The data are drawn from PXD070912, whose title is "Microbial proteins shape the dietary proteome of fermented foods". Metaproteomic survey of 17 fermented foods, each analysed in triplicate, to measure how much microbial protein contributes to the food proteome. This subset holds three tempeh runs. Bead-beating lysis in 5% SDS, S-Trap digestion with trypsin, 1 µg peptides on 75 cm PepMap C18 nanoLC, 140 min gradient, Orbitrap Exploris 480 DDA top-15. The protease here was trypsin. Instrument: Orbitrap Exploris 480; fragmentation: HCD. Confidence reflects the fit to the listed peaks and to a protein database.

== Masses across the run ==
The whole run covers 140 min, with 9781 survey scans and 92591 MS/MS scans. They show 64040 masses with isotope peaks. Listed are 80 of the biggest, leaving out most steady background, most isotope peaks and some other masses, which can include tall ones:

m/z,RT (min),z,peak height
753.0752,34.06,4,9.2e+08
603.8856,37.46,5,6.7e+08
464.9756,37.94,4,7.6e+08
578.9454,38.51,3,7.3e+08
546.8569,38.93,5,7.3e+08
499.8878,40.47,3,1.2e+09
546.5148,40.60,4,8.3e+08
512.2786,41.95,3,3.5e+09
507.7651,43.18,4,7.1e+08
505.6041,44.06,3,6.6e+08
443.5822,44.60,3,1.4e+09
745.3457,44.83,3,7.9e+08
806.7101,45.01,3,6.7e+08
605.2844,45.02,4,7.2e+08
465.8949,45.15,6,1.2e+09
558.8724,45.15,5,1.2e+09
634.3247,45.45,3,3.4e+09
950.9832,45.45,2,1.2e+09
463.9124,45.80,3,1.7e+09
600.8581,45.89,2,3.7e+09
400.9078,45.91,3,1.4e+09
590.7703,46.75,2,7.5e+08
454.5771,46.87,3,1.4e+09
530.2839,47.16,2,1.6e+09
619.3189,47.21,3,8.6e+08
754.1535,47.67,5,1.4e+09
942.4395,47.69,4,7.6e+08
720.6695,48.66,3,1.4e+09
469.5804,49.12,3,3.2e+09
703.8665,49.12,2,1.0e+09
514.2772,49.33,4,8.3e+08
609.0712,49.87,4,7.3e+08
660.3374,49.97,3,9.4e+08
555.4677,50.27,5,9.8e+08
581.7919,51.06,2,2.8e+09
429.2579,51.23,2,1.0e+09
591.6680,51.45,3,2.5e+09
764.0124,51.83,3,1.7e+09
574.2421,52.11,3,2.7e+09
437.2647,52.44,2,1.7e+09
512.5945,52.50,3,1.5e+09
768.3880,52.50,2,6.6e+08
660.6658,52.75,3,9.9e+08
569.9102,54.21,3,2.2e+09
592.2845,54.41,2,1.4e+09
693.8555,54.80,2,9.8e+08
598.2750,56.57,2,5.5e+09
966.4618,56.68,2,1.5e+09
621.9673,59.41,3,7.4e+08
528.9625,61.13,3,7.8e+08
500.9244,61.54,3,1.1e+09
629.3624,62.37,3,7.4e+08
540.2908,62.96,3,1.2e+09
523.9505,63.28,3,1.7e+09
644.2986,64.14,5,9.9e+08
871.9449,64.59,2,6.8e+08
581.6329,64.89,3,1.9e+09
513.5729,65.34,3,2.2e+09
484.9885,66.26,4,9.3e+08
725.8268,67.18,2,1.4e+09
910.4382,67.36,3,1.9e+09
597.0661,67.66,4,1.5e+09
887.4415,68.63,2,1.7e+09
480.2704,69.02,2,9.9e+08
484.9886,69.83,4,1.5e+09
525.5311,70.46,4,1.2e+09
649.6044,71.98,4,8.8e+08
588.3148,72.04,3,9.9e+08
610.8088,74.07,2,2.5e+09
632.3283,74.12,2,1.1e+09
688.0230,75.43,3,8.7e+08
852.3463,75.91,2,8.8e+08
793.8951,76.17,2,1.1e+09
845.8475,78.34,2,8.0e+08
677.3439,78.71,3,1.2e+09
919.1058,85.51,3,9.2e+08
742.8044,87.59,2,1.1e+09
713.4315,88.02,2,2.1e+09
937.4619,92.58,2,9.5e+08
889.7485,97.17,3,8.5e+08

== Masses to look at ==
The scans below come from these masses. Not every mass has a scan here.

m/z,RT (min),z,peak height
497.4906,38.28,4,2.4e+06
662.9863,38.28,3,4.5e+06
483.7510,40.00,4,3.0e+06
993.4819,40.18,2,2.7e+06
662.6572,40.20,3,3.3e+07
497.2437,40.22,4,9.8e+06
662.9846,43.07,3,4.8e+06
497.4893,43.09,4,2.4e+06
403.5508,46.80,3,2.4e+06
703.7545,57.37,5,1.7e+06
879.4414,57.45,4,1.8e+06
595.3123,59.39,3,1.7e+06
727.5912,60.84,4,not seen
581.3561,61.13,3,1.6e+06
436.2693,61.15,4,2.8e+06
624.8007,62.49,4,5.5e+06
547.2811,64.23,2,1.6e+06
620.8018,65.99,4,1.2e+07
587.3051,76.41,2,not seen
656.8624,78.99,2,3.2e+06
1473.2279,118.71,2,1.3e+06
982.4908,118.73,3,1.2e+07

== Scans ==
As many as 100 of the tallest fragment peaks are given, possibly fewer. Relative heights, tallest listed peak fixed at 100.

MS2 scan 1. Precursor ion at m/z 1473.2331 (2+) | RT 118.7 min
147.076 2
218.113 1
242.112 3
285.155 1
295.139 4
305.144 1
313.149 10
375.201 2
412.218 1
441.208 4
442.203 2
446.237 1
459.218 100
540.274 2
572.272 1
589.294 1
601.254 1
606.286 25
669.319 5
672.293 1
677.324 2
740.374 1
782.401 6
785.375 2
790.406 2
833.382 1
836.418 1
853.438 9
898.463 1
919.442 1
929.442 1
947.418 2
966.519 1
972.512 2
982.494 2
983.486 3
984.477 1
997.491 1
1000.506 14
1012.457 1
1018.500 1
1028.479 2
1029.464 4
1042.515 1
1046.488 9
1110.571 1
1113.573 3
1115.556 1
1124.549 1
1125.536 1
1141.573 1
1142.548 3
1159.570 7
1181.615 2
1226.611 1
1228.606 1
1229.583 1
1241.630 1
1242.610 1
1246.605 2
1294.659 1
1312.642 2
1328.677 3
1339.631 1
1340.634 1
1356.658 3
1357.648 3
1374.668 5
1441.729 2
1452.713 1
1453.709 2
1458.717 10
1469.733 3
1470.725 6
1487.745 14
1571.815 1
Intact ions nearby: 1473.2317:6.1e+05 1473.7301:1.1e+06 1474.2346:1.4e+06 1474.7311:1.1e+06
Explained peaks:
459.218 → y5
606.286 → y6
1487.745 → b14
1458.717 → y14
313.149 → internal PSQ
1046.488 → b10
1159.570 → b11
1470.725 → b14-NH3
1374.668 → b13
669.319 → internal PSQVQE
295.139 → internal PSQ-H2O
1029.464 → b10-NH3
441.208 → y5-H2O
1142.548 → b11-NH3
242.112 → internal PGS
1469.733 → b14-H2O
1356.658 → b13-H2O
147.076 → y1
540.274 → internal PSQVQ
677.324 → y7
1028.479 → b10-H2O
375.201 → b3
947.418 → b9
1246.605 → b12
790.406 → y8
412.218 → internal PSQV
218.113 → y2
833.382 → b8
919.442 → y9
305.144 → y3
1229.583 → b12-NH3
446.237 → b4
Best match: NFLAGSQDNVISQIPSQVQELAFPGSAQ, probability 0.99

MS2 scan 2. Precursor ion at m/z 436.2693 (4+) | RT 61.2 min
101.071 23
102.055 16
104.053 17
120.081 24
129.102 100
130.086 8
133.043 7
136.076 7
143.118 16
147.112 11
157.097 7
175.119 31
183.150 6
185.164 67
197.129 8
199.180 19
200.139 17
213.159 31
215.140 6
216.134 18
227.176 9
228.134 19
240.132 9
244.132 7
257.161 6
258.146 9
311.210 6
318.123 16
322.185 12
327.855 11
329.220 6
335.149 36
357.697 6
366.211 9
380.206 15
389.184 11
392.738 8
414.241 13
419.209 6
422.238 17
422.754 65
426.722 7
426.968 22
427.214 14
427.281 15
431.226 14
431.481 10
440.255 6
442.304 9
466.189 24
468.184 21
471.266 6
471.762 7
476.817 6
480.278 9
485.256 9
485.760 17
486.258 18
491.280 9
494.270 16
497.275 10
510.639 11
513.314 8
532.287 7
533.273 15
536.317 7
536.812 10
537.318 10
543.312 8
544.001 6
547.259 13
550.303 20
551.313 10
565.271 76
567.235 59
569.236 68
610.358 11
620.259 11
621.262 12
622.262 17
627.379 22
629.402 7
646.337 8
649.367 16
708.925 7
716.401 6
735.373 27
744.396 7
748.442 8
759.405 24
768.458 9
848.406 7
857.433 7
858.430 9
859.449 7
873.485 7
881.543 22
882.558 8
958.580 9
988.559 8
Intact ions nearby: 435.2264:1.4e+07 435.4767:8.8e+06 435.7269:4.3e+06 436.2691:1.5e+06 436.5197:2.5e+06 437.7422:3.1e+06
Explained peaks:
129.102 → y1-H2O
185.164 → a2
422.754 → y7-NH3 2+
213.159 → b2
120.081 → immonium F
101.071 → immonium Q
881.543 → b8
550.303 → y4
422.238 → y3
649.367 → y5
533.273 → y4-NH3
147.112 → y1
510.639 → y13 3+
258.146 → y2-NH3
958.580 → y8
366.211 → y6-NH3 2+
748.442 → y6
130.086 → y1-NH3
708.925 → y12 2+
532.287 → y4-H2O
329.220 → internal LSK
257.161 → y2-H2O
311.210 → internal LSK-H2O
Best match: LVLSKN[Deamidated]KPLVVQFQK, probability 0.85

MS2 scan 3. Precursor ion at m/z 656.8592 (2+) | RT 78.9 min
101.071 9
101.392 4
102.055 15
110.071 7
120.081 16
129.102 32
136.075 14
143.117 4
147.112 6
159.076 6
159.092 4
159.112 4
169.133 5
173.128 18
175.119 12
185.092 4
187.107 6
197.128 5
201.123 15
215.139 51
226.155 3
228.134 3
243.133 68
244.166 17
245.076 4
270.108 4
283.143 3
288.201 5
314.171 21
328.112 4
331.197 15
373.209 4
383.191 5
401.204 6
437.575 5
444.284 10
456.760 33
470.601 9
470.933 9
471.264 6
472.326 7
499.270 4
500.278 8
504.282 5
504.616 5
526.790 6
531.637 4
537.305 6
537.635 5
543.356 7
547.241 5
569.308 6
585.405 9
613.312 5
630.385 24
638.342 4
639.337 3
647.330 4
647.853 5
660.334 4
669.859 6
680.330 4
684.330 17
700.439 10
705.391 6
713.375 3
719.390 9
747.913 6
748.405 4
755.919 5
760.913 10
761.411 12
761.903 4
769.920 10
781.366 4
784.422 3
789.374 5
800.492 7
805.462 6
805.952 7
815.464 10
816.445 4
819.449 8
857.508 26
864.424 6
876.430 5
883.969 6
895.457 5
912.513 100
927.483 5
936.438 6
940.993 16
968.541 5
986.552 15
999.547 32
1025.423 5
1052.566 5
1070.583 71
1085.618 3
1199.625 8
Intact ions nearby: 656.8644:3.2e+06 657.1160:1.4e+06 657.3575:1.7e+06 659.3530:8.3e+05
Explained peaks:
912.513 → y8
1070.583 → y10
243.133 → b2
215.139 → a2
456.760 → y8 2+
999.547 → y9
314.171 → b3
102.055 → immonium E
175.119 → y1
700.439 → y6
815.464 → y7
585.405 → y5
500.278 → y9 2+
1199.625 → y11
472.326 → y4
159.076 → internal AS
401.204 → b4
526.790 → y10-H2O 2+
647.853 → precursor-H2O 2+
1052.566 → y10-H2O
288.201 → y2
383.191 → b4-H2O
328.112 → internal PDD
373.209 → a4
185.092 → internal SP
Best match: LEASPDDIALLR, probability 0.99

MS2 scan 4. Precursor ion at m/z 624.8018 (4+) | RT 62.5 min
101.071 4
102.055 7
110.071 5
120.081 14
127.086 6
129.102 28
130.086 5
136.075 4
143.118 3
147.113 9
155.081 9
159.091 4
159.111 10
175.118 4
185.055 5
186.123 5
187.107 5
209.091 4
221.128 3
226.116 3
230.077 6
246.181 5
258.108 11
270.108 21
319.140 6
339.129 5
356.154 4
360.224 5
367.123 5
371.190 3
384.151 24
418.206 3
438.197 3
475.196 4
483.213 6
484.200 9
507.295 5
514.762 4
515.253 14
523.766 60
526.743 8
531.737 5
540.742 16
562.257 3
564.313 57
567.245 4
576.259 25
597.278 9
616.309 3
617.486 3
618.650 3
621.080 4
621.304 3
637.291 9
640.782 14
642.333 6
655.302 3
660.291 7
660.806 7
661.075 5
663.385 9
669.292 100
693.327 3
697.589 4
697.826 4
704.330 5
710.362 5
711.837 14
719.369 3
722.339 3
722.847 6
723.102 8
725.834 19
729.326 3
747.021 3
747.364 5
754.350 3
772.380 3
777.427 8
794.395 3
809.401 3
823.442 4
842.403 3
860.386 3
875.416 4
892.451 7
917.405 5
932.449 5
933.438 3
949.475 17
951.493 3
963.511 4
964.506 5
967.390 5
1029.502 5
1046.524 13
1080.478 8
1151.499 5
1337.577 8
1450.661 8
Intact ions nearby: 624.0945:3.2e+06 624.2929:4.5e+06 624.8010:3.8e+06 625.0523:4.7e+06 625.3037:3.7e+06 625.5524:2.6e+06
Explained peaks:
669.292 → b12 2+
523.766 → y10 2+
564.313 → y5
129.102 → y1-H2O
576.259 → b10 2+
384.151 → internal PGDN
270.108 → internal PGD
725.834 → b13 2+
949.475 → y9
120.081 → immonium F
515.253 → y10-NH3 2+
640.782 → b11 2+
1046.524 → y10
159.111 → a2
663.385 → y6
155.081 → internal PG
147.113 → y1
777.427 → y7
1337.577 → b12
1450.661 → b13
102.055 → immonium E
660.291 → b12-H2O 2+
892.451 → y8
319.140 → internal GFN
127.086 → internal PG-CO
230.077 → internal DN
110.071 → immonium H
130.086 → y1-NH3
932.449 → y9-NH3
917.405 → b17 2+
1029.502 → y10-NH3
246.181 → y2
187.107 → b2
507.295 → y4
360.224 → y3
514.762 → y10-H2O 2+
418.206 → internal NVGF
860.386 → b16 2+
Best match: SVEM[Oxidation]HHEALTEGLPGDNVGFNVK, probability 0.70

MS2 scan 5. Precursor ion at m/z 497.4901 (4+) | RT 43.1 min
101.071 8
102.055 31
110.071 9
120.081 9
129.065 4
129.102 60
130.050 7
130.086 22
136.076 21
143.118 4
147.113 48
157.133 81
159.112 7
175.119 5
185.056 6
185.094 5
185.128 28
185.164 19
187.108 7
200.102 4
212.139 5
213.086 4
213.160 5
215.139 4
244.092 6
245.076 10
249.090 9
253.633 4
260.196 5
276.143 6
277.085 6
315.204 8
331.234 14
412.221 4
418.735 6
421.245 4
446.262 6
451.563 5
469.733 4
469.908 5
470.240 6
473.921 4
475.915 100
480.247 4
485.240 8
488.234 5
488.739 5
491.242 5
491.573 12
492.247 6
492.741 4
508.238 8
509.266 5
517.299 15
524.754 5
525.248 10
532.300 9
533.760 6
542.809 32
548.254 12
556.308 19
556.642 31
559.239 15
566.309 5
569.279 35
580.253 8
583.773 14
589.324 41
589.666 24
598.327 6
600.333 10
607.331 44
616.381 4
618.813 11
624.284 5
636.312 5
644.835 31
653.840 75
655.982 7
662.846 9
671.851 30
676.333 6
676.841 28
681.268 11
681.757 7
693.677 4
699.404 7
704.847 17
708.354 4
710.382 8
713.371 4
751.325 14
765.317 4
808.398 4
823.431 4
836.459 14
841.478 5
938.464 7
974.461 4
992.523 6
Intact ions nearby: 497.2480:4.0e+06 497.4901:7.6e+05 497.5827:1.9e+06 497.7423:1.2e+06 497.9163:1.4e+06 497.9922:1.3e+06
Explained peaks:
129.102 → y1-H2O
147.113 → y1
569.279 → y10 2+
102.055 → immonium E
130.086 → y1-NH3
136.076 → immonium Y
751.325 → b7
548.254 → y15 3+
618.813 → y11 2+
525.248 → b10 2+
101.071 → immonium Q
508.238 → b4
938.464 → y8
492.247 → y4-NH3
533.760 → y9 2+
676.333 → y12 2+
524.754 → y9-H2O 2+
509.266 → y4
823.431 → y7
480.247 → a4
469.733 → y8 2+
412.221 → y7 2+
Best match: SKEYAGDVAQN[Deamidated]AKDYAQK, probability 0.98

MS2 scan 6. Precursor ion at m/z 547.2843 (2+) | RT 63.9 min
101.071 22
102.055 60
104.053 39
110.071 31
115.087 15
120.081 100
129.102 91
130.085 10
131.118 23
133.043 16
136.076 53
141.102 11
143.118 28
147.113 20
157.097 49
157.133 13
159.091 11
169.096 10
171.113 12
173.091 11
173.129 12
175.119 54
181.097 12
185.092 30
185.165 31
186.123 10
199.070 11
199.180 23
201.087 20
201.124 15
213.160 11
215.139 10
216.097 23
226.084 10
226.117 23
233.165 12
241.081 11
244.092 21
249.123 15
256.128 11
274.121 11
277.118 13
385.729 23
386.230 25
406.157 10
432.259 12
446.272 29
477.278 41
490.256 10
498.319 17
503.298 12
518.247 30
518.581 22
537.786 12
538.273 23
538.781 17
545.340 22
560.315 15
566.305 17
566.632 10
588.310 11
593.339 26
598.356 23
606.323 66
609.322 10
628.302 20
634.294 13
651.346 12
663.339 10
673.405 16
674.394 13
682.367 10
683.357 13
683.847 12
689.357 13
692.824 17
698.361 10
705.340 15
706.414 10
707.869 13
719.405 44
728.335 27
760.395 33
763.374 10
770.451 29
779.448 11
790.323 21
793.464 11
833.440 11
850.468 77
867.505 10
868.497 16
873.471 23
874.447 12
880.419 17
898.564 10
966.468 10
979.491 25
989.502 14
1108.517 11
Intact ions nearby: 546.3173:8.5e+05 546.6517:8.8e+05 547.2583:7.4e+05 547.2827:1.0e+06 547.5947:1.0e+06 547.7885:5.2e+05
Explained peaks:
120.081 → immonium F
850.468 → y8
102.055 → immonium E
175.119 → y1
446.272 → y4
593.339 → y5
538.273 → precursor-H2O 2+
216.097 → a2
244.092 → b2
538.781 → precursor-NH3 2+
793.464 → y7
833.440 → y8-NH3
226.084 → b2-H2O
490.256 → y9 2+
706.414 → y6
Best match: NEGSIFAISR, probability 0.99

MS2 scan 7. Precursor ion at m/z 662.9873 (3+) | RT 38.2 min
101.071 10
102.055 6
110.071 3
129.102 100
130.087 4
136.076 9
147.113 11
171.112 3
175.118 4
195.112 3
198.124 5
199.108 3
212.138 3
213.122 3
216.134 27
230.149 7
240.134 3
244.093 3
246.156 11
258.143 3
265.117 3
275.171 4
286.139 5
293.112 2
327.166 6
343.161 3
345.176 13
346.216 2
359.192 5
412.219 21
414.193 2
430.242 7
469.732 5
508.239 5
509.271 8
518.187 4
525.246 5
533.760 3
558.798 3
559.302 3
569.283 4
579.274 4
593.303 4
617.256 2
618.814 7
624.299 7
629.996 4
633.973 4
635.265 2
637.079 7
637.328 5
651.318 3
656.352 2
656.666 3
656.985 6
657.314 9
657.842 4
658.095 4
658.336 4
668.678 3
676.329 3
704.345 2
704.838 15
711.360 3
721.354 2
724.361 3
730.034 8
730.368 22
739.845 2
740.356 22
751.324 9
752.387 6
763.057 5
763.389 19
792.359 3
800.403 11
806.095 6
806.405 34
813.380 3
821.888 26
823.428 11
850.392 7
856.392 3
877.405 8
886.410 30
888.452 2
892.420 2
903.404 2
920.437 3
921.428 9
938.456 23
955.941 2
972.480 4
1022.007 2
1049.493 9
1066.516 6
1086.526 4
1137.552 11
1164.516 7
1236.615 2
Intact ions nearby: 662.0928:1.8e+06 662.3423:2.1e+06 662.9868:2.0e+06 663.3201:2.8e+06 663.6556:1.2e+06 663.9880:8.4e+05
Same neutral mass as scan 5, at another charge, but 5 min earlier. Recurring here: that scan's y7, y7 2+, y8, y8 2+, y9 2+, y10 2+, y11 2+ and y12 2+.
Explained peaks:
129.102 → y1-H2O
806.405 → y7-NH3
886.410 → y16 2+
216.134 → b2
821.888 → y15 2+
938.456 → y8
740.356 → y14 2+
412.219 → y7 2+
704.838 → y13 2+
345.176 → b3
1137.552 → y10
823.428 → y7
147.113 → y1
101.071 → immonium Q
921.428 → b9
751.324 → b7
1049.493 → b10
657.314 → precursor-NH3 3+
136.076 → immonium Y
877.405 → y16-H2O 2+
509.271 → y4
624.299 → y5
850.392 → b8
1164.516 → b11
618.814 → y11 2+
1066.516 → y9
656.985 → precursor-H2O 3+
102.055 → immonium E
327.166 → b3-H2O
752.387 → y6
198.124 → b2-H2O
286.139 → internal DVA
469.732 → y8 2+
525.246 → b10 2+
508.239 → b4
633.973 → y17 3+
579.274 → b5
569.283 → y10 2+
130.087 → y1-NH3
275.171 → y2
258.143 → y2-NH3
343.161 → internal AGDV
244.093 → internal QN[Deamidated]
533.760 → y9 2+
171.112 → internal VA
676.329 → y12 2+
265.117 → internal EY-CO
813.380 → y15-NH3 2+
199.108 → b2-NH3
1236.615 → y11
739.845 → b14 2+
293.112 → internal EY
Best match: SKEYAGDVAQN[Deamidated]AKDYAQK, probability 0.99

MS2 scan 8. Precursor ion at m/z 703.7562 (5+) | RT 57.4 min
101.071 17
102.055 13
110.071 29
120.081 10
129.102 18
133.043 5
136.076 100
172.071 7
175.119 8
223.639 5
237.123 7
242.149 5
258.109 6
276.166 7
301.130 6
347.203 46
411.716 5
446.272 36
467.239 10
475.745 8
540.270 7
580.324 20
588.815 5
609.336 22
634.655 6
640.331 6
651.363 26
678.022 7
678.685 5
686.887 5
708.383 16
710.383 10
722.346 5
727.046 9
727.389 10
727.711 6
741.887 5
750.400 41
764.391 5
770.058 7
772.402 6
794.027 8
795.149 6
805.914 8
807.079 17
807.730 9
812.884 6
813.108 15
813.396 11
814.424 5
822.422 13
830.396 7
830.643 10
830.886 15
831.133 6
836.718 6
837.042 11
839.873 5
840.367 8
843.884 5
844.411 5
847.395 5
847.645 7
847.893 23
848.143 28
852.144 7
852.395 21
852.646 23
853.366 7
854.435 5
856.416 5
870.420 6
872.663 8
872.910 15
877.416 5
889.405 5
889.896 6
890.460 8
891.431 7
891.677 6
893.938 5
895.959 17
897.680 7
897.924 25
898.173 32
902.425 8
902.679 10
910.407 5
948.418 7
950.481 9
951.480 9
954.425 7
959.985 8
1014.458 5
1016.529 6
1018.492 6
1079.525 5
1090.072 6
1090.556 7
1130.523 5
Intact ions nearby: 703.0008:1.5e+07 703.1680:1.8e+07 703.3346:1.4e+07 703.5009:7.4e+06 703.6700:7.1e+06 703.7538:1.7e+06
Explained peaks:
136.076 → immonium Y
750.400 → y14 2+
651.363 → b5
580.324 → b4
129.102 → y1-H2O
895.959 → y16 2+
101.071 → immonium Q
708.383 → b6
822.422 → b7
102.055 → immonium E
120.081 → immonium F
467.239 → b3
951.480 → y17-NH3 2+
727.046 → y19 3+
950.481 → b8
959.985 → y17 2+
475.745 → b8 2+
890.460 → y9
805.914 → y15-NH3 2+
770.058 → y20 3+
540.270 → b9 2+
678.022 → y18 3+
1090.072 → y19 2+
1016.529 → y18 2+
640.331 → y17 3+
242.149 → internal LAG
1079.525 → b9
411.716 → b7 2+
814.424 → y15 2+
741.887 → y14-NH3 2+
Best match: RFYLAGNQEQEFLQYQPQKQQGGTQSQKGK, probability 0.99
Another precursor seems to contribute: HYDDQGRKVDEYGNVEKQTDEYGNPVHAASVTYVATR, charge 6, m/z 702.83; its peaks: y1 175.119, y2 276.166, b2 301.130, y3 347.203, y4 446.272, y5 609.336, y6 710.383

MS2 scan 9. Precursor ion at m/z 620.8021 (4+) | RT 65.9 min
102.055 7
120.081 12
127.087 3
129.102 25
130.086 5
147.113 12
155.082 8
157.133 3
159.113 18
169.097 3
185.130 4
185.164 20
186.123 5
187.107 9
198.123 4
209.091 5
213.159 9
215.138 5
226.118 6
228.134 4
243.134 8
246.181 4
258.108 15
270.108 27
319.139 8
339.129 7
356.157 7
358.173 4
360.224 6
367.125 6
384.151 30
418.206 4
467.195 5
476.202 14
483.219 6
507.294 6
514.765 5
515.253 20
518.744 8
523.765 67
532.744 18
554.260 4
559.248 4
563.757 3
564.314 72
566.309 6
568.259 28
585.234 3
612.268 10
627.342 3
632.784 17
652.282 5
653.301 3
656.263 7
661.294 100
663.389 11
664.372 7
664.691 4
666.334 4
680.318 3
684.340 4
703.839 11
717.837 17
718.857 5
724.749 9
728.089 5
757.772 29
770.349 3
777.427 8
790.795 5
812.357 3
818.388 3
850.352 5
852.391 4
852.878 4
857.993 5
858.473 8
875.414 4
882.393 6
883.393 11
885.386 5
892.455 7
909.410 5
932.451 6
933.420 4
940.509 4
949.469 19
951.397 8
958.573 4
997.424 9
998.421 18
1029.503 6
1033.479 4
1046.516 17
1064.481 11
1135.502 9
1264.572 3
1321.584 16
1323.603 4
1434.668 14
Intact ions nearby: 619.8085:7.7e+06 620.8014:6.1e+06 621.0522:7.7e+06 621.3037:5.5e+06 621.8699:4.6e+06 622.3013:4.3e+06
Explained peaks:
661.294 → b12 2+
564.314 → y5
523.765 → y10 2+
384.151 → internal PGDN
568.259 → b10 2+
270.108 → internal PGD
129.102 → y1-H2O
515.253 → y10-NH3 2+
949.469 → y9
159.113 → a2
1046.516 → y10
632.784 → b11 2+
717.837 → b13 2+
1321.584 → b12
1434.668 → b13
120.081 → immonium F
147.113 → y1
663.389 → y6
187.107 → b2
319.139 → internal GFN
155.082 → internal PG
777.427 → y7
892.455 → y8
102.055 → immonium E
932.451 → y9-NH3
1029.503 → y10-NH3
483.219 → internal PGDNV
360.224 → y3
507.294 → y4
652.282 → b12-H2O 2+
514.765 → y10-H2O 2+
850.352 → b7
909.410 → b17 2+
130.086 → y1-NH3
215.138 → internal LT
246.181 → y2
875.414 → y8-NH3
185.130 → internal AL
418.206 → internal NVGF
852.391 → b16 2+
157.133 → internal AL-CO
127.087 → internal PG-CO
1264.572 → b11
169.097 → b2-H2O
Best match: SVEMHHEALTEGLPGDNVGFNVK, probability 0.75

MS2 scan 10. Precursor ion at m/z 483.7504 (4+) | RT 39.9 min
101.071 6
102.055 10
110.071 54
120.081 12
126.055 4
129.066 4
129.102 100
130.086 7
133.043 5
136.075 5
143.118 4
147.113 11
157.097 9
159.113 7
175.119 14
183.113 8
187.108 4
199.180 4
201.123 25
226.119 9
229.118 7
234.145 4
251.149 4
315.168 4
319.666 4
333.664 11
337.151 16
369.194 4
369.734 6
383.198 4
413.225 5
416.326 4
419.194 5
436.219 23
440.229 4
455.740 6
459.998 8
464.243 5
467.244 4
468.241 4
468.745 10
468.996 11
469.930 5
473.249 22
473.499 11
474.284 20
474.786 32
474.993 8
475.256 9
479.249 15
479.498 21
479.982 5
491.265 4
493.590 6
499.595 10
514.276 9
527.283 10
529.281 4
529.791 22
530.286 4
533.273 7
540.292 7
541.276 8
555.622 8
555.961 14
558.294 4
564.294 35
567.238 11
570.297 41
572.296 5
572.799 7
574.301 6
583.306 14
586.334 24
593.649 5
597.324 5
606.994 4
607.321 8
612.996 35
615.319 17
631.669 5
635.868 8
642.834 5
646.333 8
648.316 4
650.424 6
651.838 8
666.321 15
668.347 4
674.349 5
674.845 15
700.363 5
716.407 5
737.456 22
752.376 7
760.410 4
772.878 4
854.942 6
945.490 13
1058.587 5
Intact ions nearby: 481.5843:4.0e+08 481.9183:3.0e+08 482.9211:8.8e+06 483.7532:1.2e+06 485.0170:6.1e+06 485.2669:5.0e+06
Explained peaks:
110.071 → immonium H
615.319 → y5
175.119 → y1
583.306 → y10 2+
499.595 → y13 3+
514.276 → y4
651.838 → y11 2+
752.376 → y6
574.301 → y10-H2O 2+
101.071 → immonium Q
700.363 → y12 2+
642.834 → y11-H2O 2+
413.225 → y3
467.244 → y12 3+
Best match: MTTVPPHSVQVHTTTHR via the M+3 peak, probability 0.90

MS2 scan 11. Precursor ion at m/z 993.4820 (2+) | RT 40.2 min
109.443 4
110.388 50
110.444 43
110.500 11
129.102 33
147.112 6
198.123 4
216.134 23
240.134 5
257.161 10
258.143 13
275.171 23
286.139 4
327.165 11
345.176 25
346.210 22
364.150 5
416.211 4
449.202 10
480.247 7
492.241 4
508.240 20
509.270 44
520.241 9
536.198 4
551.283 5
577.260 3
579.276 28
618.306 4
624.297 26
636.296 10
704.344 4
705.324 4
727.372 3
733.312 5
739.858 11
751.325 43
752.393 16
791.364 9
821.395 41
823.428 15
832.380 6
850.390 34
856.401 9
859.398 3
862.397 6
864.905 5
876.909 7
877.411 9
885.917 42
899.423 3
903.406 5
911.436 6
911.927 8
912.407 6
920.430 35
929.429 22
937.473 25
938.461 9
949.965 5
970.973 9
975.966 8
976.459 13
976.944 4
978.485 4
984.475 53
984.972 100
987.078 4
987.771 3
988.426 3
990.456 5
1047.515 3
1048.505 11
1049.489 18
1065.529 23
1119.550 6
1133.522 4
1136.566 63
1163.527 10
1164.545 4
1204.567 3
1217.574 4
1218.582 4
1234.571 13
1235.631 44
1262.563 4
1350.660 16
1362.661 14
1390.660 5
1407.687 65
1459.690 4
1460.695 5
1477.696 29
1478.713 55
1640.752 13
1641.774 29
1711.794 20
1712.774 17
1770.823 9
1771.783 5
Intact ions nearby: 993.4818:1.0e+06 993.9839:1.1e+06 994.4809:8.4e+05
Against scan 5, the neutral mass is about 0.98 Da lighter. Shared peaks include that scan's b4, b7, y1, y4 and y7. Shifted by that mass: that scan's y8 to 937.473.
Explained peaks:
984.972 → precursor-NH3 2+
1407.687 → y13
1136.566 → y10
1478.713 → y14
984.475 → precursor-H2O 2+
1235.631 → y11
509.270 → y4
751.325 → b7
885.917 → y16 2+
821.395 → y15 2+
920.430 → b17 2+
850.390 → b8
129.102 → y1-H2O
1477.696 → b14
1641.774 → y15
579.276 → b5
624.297 → y5
345.176 → b3
937.473 → y8
1065.529 → y9
216.134 → b2
275.171 → y2
346.210 → y3
508.240 → b4
1711.794 → b16
1049.489 → b10
1350.660 → y12
752.393 → y6
823.428 → y7
1362.661 → b13
258.143 → y2-NH3
1640.752 → b15
1234.571 → b12
1048.505 → y9-NH3
327.165 → b3-H2O
739.858 → y14 2+
257.161 → y2-H2O
1163.527 → b11
636.296 → b6
877.411 → y16-NH3 2+
1770.823 → y16
856.401 → b16 2+
876.909 → y16-H2O 2+
480.247 → a4
147.112 → y1
1119.550 → y10-NH3
832.380 → b8-H2O
551.283 → a5
1460.695 → y14-H2O
1390.660 → y13-NH3
733.312 → b7-H2O
949.965 → y17 2+
364.150 → internal EYA
492.241 → y4-NH3
198.123 → b2-H2O
286.139 → internal DVA
1459.690 → b14-H2O
704.344 → y13 2+
1047.515 → y9-H2O
Best match: SKEYAGDVAQNAKDYAQK, probability 0.99

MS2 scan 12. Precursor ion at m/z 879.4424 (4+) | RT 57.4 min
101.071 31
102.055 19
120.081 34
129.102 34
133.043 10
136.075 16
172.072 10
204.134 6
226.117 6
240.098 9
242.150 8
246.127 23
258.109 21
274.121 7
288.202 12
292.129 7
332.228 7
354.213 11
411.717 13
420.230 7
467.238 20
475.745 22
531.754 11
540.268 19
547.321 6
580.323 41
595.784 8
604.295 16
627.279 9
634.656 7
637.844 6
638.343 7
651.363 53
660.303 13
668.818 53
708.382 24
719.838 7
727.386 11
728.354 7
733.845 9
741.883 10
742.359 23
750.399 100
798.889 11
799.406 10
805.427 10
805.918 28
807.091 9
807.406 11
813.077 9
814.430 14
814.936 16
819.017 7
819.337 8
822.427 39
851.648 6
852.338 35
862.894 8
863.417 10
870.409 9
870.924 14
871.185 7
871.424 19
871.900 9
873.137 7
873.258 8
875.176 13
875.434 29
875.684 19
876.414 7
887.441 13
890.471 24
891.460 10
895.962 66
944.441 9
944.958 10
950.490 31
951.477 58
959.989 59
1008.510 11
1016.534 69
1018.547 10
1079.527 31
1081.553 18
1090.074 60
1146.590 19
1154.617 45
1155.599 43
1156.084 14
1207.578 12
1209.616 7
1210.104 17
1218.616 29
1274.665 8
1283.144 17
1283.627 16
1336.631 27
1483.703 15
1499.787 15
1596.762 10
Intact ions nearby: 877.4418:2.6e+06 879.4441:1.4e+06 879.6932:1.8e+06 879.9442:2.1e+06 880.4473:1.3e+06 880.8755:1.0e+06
The same neutral mass as scan 8, at another charge and at about the same time. Recurring here: scan 8's b9 2+, y9, y14 2+, y15 2+, y16 2+, y17 2+, y18 2+ and y19 2+.
Explained peaks:
750.399 → y14 2+
1016.534 → y18 2+
895.962 → y16 2+
1090.074 → y19 2+
959.989 → y17 2+
951.477 → y17-NH3 2+
668.818 → b11 2+
651.363 → b5
580.323 → b4
822.427 → b7
129.102 → y1-H2O
120.081 → immonium F
101.071 → immonium Q
1079.527 → b9
950.490 → b8
1218.616 → y21 2+
875.434 → precursor-NH3 4+ M+1
805.918 → y15-NH3 2+
1336.631 → b11
708.382 → b6
890.471 → y9
742.359 → b12 2+
475.745 → b8 2+
258.109 → internal QE
467.238 → b3
1146.590 → y11
875.684 → precursor-NH3 4+ M+2
540.268 → b9 2+
102.055 → immonium E
1081.553 → y19-NH3 2+
1210.104 → y21-NH3 2+
1283.144 → y22 2+
604.295 → b10 2+
136.075 → immonium Y
814.936 → y15 2+ M+1
1499.787 → y14
1483.703 → b12
814.430 → y15 2+
875.176 → precursor-NH3 4+
411.717 → b7 2+
887.441 → y16-NH3 2+
660.303 → b11-NH3 2+
1207.578 → b10
531.754 → b9-NH3 2+
798.889 → b13 2+
354.213 → internal PQK
1596.762 → b13
741.883 → y14-NH3 2+
172.072 → internal GN
805.427 → y15-H2O 2+
240.098 → internal QE-H2O
733.845 → b12-NH3 2+
944.441 → b15 2+
595.784 → b10-NH3 2+
242.150 → internal LQ
1274.665 → y12
292.129 → internal QY
638.343 → y12 2+ M+1
1209.616 → y21-H2O 2+
332.228 → y3
637.844 → y12 2+
204.134 → y2
226.117 → internal QP
547.321 → y5
Best match: RFYLAGNQEQEFLQYQPQKQQGGTQSQKGK, probability 0.99

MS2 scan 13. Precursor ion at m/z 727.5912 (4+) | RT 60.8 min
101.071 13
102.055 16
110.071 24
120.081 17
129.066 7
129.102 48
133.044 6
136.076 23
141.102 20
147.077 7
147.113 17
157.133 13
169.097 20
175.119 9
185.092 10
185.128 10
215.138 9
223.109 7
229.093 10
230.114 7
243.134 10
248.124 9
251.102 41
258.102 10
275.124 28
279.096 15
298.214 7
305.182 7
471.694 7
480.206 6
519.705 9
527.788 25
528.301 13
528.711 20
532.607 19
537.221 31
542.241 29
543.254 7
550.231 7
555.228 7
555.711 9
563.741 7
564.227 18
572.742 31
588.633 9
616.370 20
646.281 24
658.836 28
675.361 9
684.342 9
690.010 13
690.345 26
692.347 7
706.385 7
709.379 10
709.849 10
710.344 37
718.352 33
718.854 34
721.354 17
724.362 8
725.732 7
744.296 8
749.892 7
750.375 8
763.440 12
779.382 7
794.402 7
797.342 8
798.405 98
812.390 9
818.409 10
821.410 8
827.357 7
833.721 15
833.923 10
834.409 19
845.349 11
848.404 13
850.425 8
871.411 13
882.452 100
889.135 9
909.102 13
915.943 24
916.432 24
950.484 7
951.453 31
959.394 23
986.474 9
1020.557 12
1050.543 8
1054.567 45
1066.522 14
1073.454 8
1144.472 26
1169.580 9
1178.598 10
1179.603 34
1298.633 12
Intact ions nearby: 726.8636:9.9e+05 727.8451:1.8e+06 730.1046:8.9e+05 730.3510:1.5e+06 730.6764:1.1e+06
Explained peaks:
882.452 → y17 2+
798.405 → y15 2+
129.102 → y1-H2O
1054.567 → y10
572.742 → b13 2+
537.221 → b12 2+
542.241 → internal PSIED
1144.472 → b13
527.788 → y10 2+
110.071 → immonium H
136.076 → immonium Y
959.394 → b11
616.370 → y6
528.711 → b12-NH3 2+
532.607 → y15 3+
564.227 → b13-NH3 2+
120.081 → immonium F
147.113 → y1
102.055 → immonium E
1298.633 → y12
763.440 → y7
845.349 → b10
229.093 → b4
833.923 → y16 2+
588.633 → y17 3+
1169.580 → y11
1073.454 → b12
744.296 → b9
749.892 → y14 2+
563.741 → b13-H2O 2+
305.182 → y3
471.694 → b11-NH3 2+
480.206 → b11 2+
Best match: GGGGYHGSATNNAPAPSIEDPGHFPTLSAK, probability 0.90

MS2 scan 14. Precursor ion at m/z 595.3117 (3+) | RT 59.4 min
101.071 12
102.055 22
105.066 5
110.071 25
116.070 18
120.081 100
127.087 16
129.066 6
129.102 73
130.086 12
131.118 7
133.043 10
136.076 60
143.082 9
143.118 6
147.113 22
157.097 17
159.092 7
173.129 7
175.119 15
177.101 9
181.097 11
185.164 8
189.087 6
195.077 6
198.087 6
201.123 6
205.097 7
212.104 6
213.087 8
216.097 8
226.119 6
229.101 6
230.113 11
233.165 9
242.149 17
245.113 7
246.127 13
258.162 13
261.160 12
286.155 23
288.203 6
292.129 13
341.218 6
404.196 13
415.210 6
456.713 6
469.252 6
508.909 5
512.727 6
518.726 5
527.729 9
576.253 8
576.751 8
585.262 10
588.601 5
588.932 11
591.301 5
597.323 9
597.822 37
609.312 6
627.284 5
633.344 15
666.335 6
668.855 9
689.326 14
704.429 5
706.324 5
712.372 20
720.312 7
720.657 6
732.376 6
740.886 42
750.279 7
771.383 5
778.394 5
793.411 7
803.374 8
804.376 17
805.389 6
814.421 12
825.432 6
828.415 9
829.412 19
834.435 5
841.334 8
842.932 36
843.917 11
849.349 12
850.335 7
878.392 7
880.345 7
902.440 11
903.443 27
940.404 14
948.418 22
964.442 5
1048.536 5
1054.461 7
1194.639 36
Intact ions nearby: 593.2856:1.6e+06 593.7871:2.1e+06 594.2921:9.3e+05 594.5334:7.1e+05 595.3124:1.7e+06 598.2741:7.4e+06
Explained peaks:
120.081 → immonium F
129.102 → a2
136.076 → immonium Y
740.886 → y15 2+
597.822 → y11 2+
1194.639 → y11
842.932 → y17 2+
286.155 → b3-H2O
147.113 → y1
712.372 → y14 2+
157.097 → b2
633.344 → y12 2+
292.129 → internal FGS
130.086 → y1-NH3
814.421 → y16 2+
230.113 → internal SAA
177.101 → internal GF-CO
597.323 → y5
143.082 → internal AA
668.855 → y13 2+
216.097 → internal GSA
205.097 → internal GF
825.432 → y7
198.087 → internal GSA-H2O
212.104 → internal SAA-H2O
226.119 → internal APG
732.376 → y15-NH3 2+
Best match: VGFGSAAPGSKLDSSYIK, probability 0.99

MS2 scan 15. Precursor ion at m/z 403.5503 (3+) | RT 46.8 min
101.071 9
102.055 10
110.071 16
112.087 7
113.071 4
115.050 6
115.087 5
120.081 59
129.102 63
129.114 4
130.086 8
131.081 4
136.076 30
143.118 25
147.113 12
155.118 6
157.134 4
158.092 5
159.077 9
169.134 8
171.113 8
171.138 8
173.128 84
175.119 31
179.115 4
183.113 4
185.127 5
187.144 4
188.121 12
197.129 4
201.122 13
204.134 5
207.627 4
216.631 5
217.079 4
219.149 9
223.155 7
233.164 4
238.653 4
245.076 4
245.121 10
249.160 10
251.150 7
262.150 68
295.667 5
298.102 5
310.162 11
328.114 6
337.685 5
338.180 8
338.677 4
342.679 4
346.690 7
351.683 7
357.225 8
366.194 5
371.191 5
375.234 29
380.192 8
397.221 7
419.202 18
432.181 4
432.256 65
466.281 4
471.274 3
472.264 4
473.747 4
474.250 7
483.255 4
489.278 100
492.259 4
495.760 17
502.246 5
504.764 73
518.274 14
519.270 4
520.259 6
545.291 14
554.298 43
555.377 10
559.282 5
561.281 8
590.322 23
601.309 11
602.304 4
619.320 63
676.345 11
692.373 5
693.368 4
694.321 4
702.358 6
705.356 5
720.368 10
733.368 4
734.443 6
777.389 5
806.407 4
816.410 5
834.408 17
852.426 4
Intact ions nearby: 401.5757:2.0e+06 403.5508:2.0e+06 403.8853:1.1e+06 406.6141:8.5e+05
Explained peaks:
489.278 → y5
173.128 → a2
504.764 → y9 2+
262.150 → y2
432.256 → y4
619.320 → b5
120.081 → immonium F
554.298 → y10 2+
175.119 → y1
375.234 → y3
143.118 → internal GL-CO
590.322 → y6
419.202 → internal RFD
495.760 → y9-H2O 2+
834.408 → b8
545.291 → y10-H2O 2+
518.274 → internal VRFD
201.122 → b2
188.121 → y3 2+
601.309 → b5-H2O
310.162 → b5 2+
720.368 → b6
245.121 → y2-NH3
159.077 → internal TG
357.225 → b3
380.192 → b7-H2O 2+
171.113 → internal GL
112.087 → immonium R-NH3
474.250 → b9 2+
351.683 → b6-H2O 2+
115.050 → internal GG
702.358 → b6-H2O
777.389 → b7
158.092 → y1-NH3
692.373 → a6
705.356 → y7
216.631 → y4 2+
295.667 → y6 2+
183.113 → b2-H2O
131.081 → internal TG-CO
129.114 → immonium R
207.627 → y4-H2O 2+
852.426 → y8
179.115 → b3 2+
Best match: TVRFDTGGLSR, probability 0.99

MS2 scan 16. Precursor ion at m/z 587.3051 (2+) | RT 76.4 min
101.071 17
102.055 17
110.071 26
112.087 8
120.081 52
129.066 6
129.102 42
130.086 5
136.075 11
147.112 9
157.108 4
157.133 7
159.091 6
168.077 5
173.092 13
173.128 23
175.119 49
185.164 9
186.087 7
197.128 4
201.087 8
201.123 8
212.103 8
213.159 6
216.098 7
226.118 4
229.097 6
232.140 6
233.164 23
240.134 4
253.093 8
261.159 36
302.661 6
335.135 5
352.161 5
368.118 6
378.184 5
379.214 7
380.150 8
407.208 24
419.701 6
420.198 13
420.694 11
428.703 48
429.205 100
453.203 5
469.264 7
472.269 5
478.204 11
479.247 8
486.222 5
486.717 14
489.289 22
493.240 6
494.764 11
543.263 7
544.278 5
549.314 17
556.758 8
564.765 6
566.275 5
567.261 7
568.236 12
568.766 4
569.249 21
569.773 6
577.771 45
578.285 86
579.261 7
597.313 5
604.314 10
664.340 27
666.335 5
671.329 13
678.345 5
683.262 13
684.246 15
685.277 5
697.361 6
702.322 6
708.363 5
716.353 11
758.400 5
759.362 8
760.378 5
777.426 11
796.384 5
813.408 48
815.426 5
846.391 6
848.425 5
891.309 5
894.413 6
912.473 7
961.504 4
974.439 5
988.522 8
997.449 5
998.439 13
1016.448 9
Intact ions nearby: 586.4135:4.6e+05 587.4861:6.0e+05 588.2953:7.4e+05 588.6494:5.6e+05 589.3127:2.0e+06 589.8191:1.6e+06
Explained peaks:
120.081 → immonium F
175.119 → y1
664.340 → y6
549.314 → y5
101.071 → a1
777.426 → y7
494.764 → y9 2+
988.522 → y9
112.087 → immonium R-NH3
186.087 → b2
493.240 → b5-NH3
232.140 → y2
168.077 → b2-H2O
157.108 → y1-H2O
Best match: QGPNLN[Deamidated]GLFGR, probability 0.90

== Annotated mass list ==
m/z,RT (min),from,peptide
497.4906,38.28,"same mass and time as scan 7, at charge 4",SKEYAGDVAQN[Deamidated]AKDYAQK
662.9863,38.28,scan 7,SKEYAGDVAQN[Deamidated]AKDYAQK
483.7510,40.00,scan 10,MTTVPPHSVQVHTTTHR via the M+3 peak
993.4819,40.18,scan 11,SKEYAGDVAQNAKDYAQK
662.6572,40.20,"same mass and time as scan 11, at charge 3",SKEYAGDVAQNAKDYAQK
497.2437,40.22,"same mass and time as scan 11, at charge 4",SKEYAGDVAQNAKDYAQK
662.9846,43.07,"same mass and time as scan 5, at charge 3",SKEYAGDVAQN[Deamidated]AKDYAQK
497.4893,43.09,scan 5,SKEYAGDVAQN[Deamidated]AKDYAQK
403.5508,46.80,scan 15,TVRFDTGGLSR
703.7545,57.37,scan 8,RFYLAGNQEQEFLQYQPQKQQGGTQSQKGK
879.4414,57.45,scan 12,RFYLAGNQEQEFLQYQPQKQQGGTQSQKGK
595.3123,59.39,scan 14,VGFGSAAPGSKLDSSYIK
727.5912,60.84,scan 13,GGGGYHGSATNNAPAPSIEDPGHFPTLSAK
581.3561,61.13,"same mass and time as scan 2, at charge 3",LVLSKN[Deamidated]KPLVVQFQK
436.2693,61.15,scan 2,LVLSKN[Deamidated]KPLVVQFQK
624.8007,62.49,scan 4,SVEM[Oxidation]HHEALTEGLPGDNVGFNVK (uncertain)
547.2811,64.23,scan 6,NEGSIFAISR
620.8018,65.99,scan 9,SVEMHHEALTEGLPGDNVGFNVK (uncertain)
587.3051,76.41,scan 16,QGPNLN[Deamidated]GLFGR
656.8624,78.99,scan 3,LEASPDDIALLR
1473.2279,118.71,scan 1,NFLAGSQDNVISQIPSQVQELAFPGSAQ
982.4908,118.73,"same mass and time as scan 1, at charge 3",NFLAGSQDNVISQIPSQVQELAFPGSAQ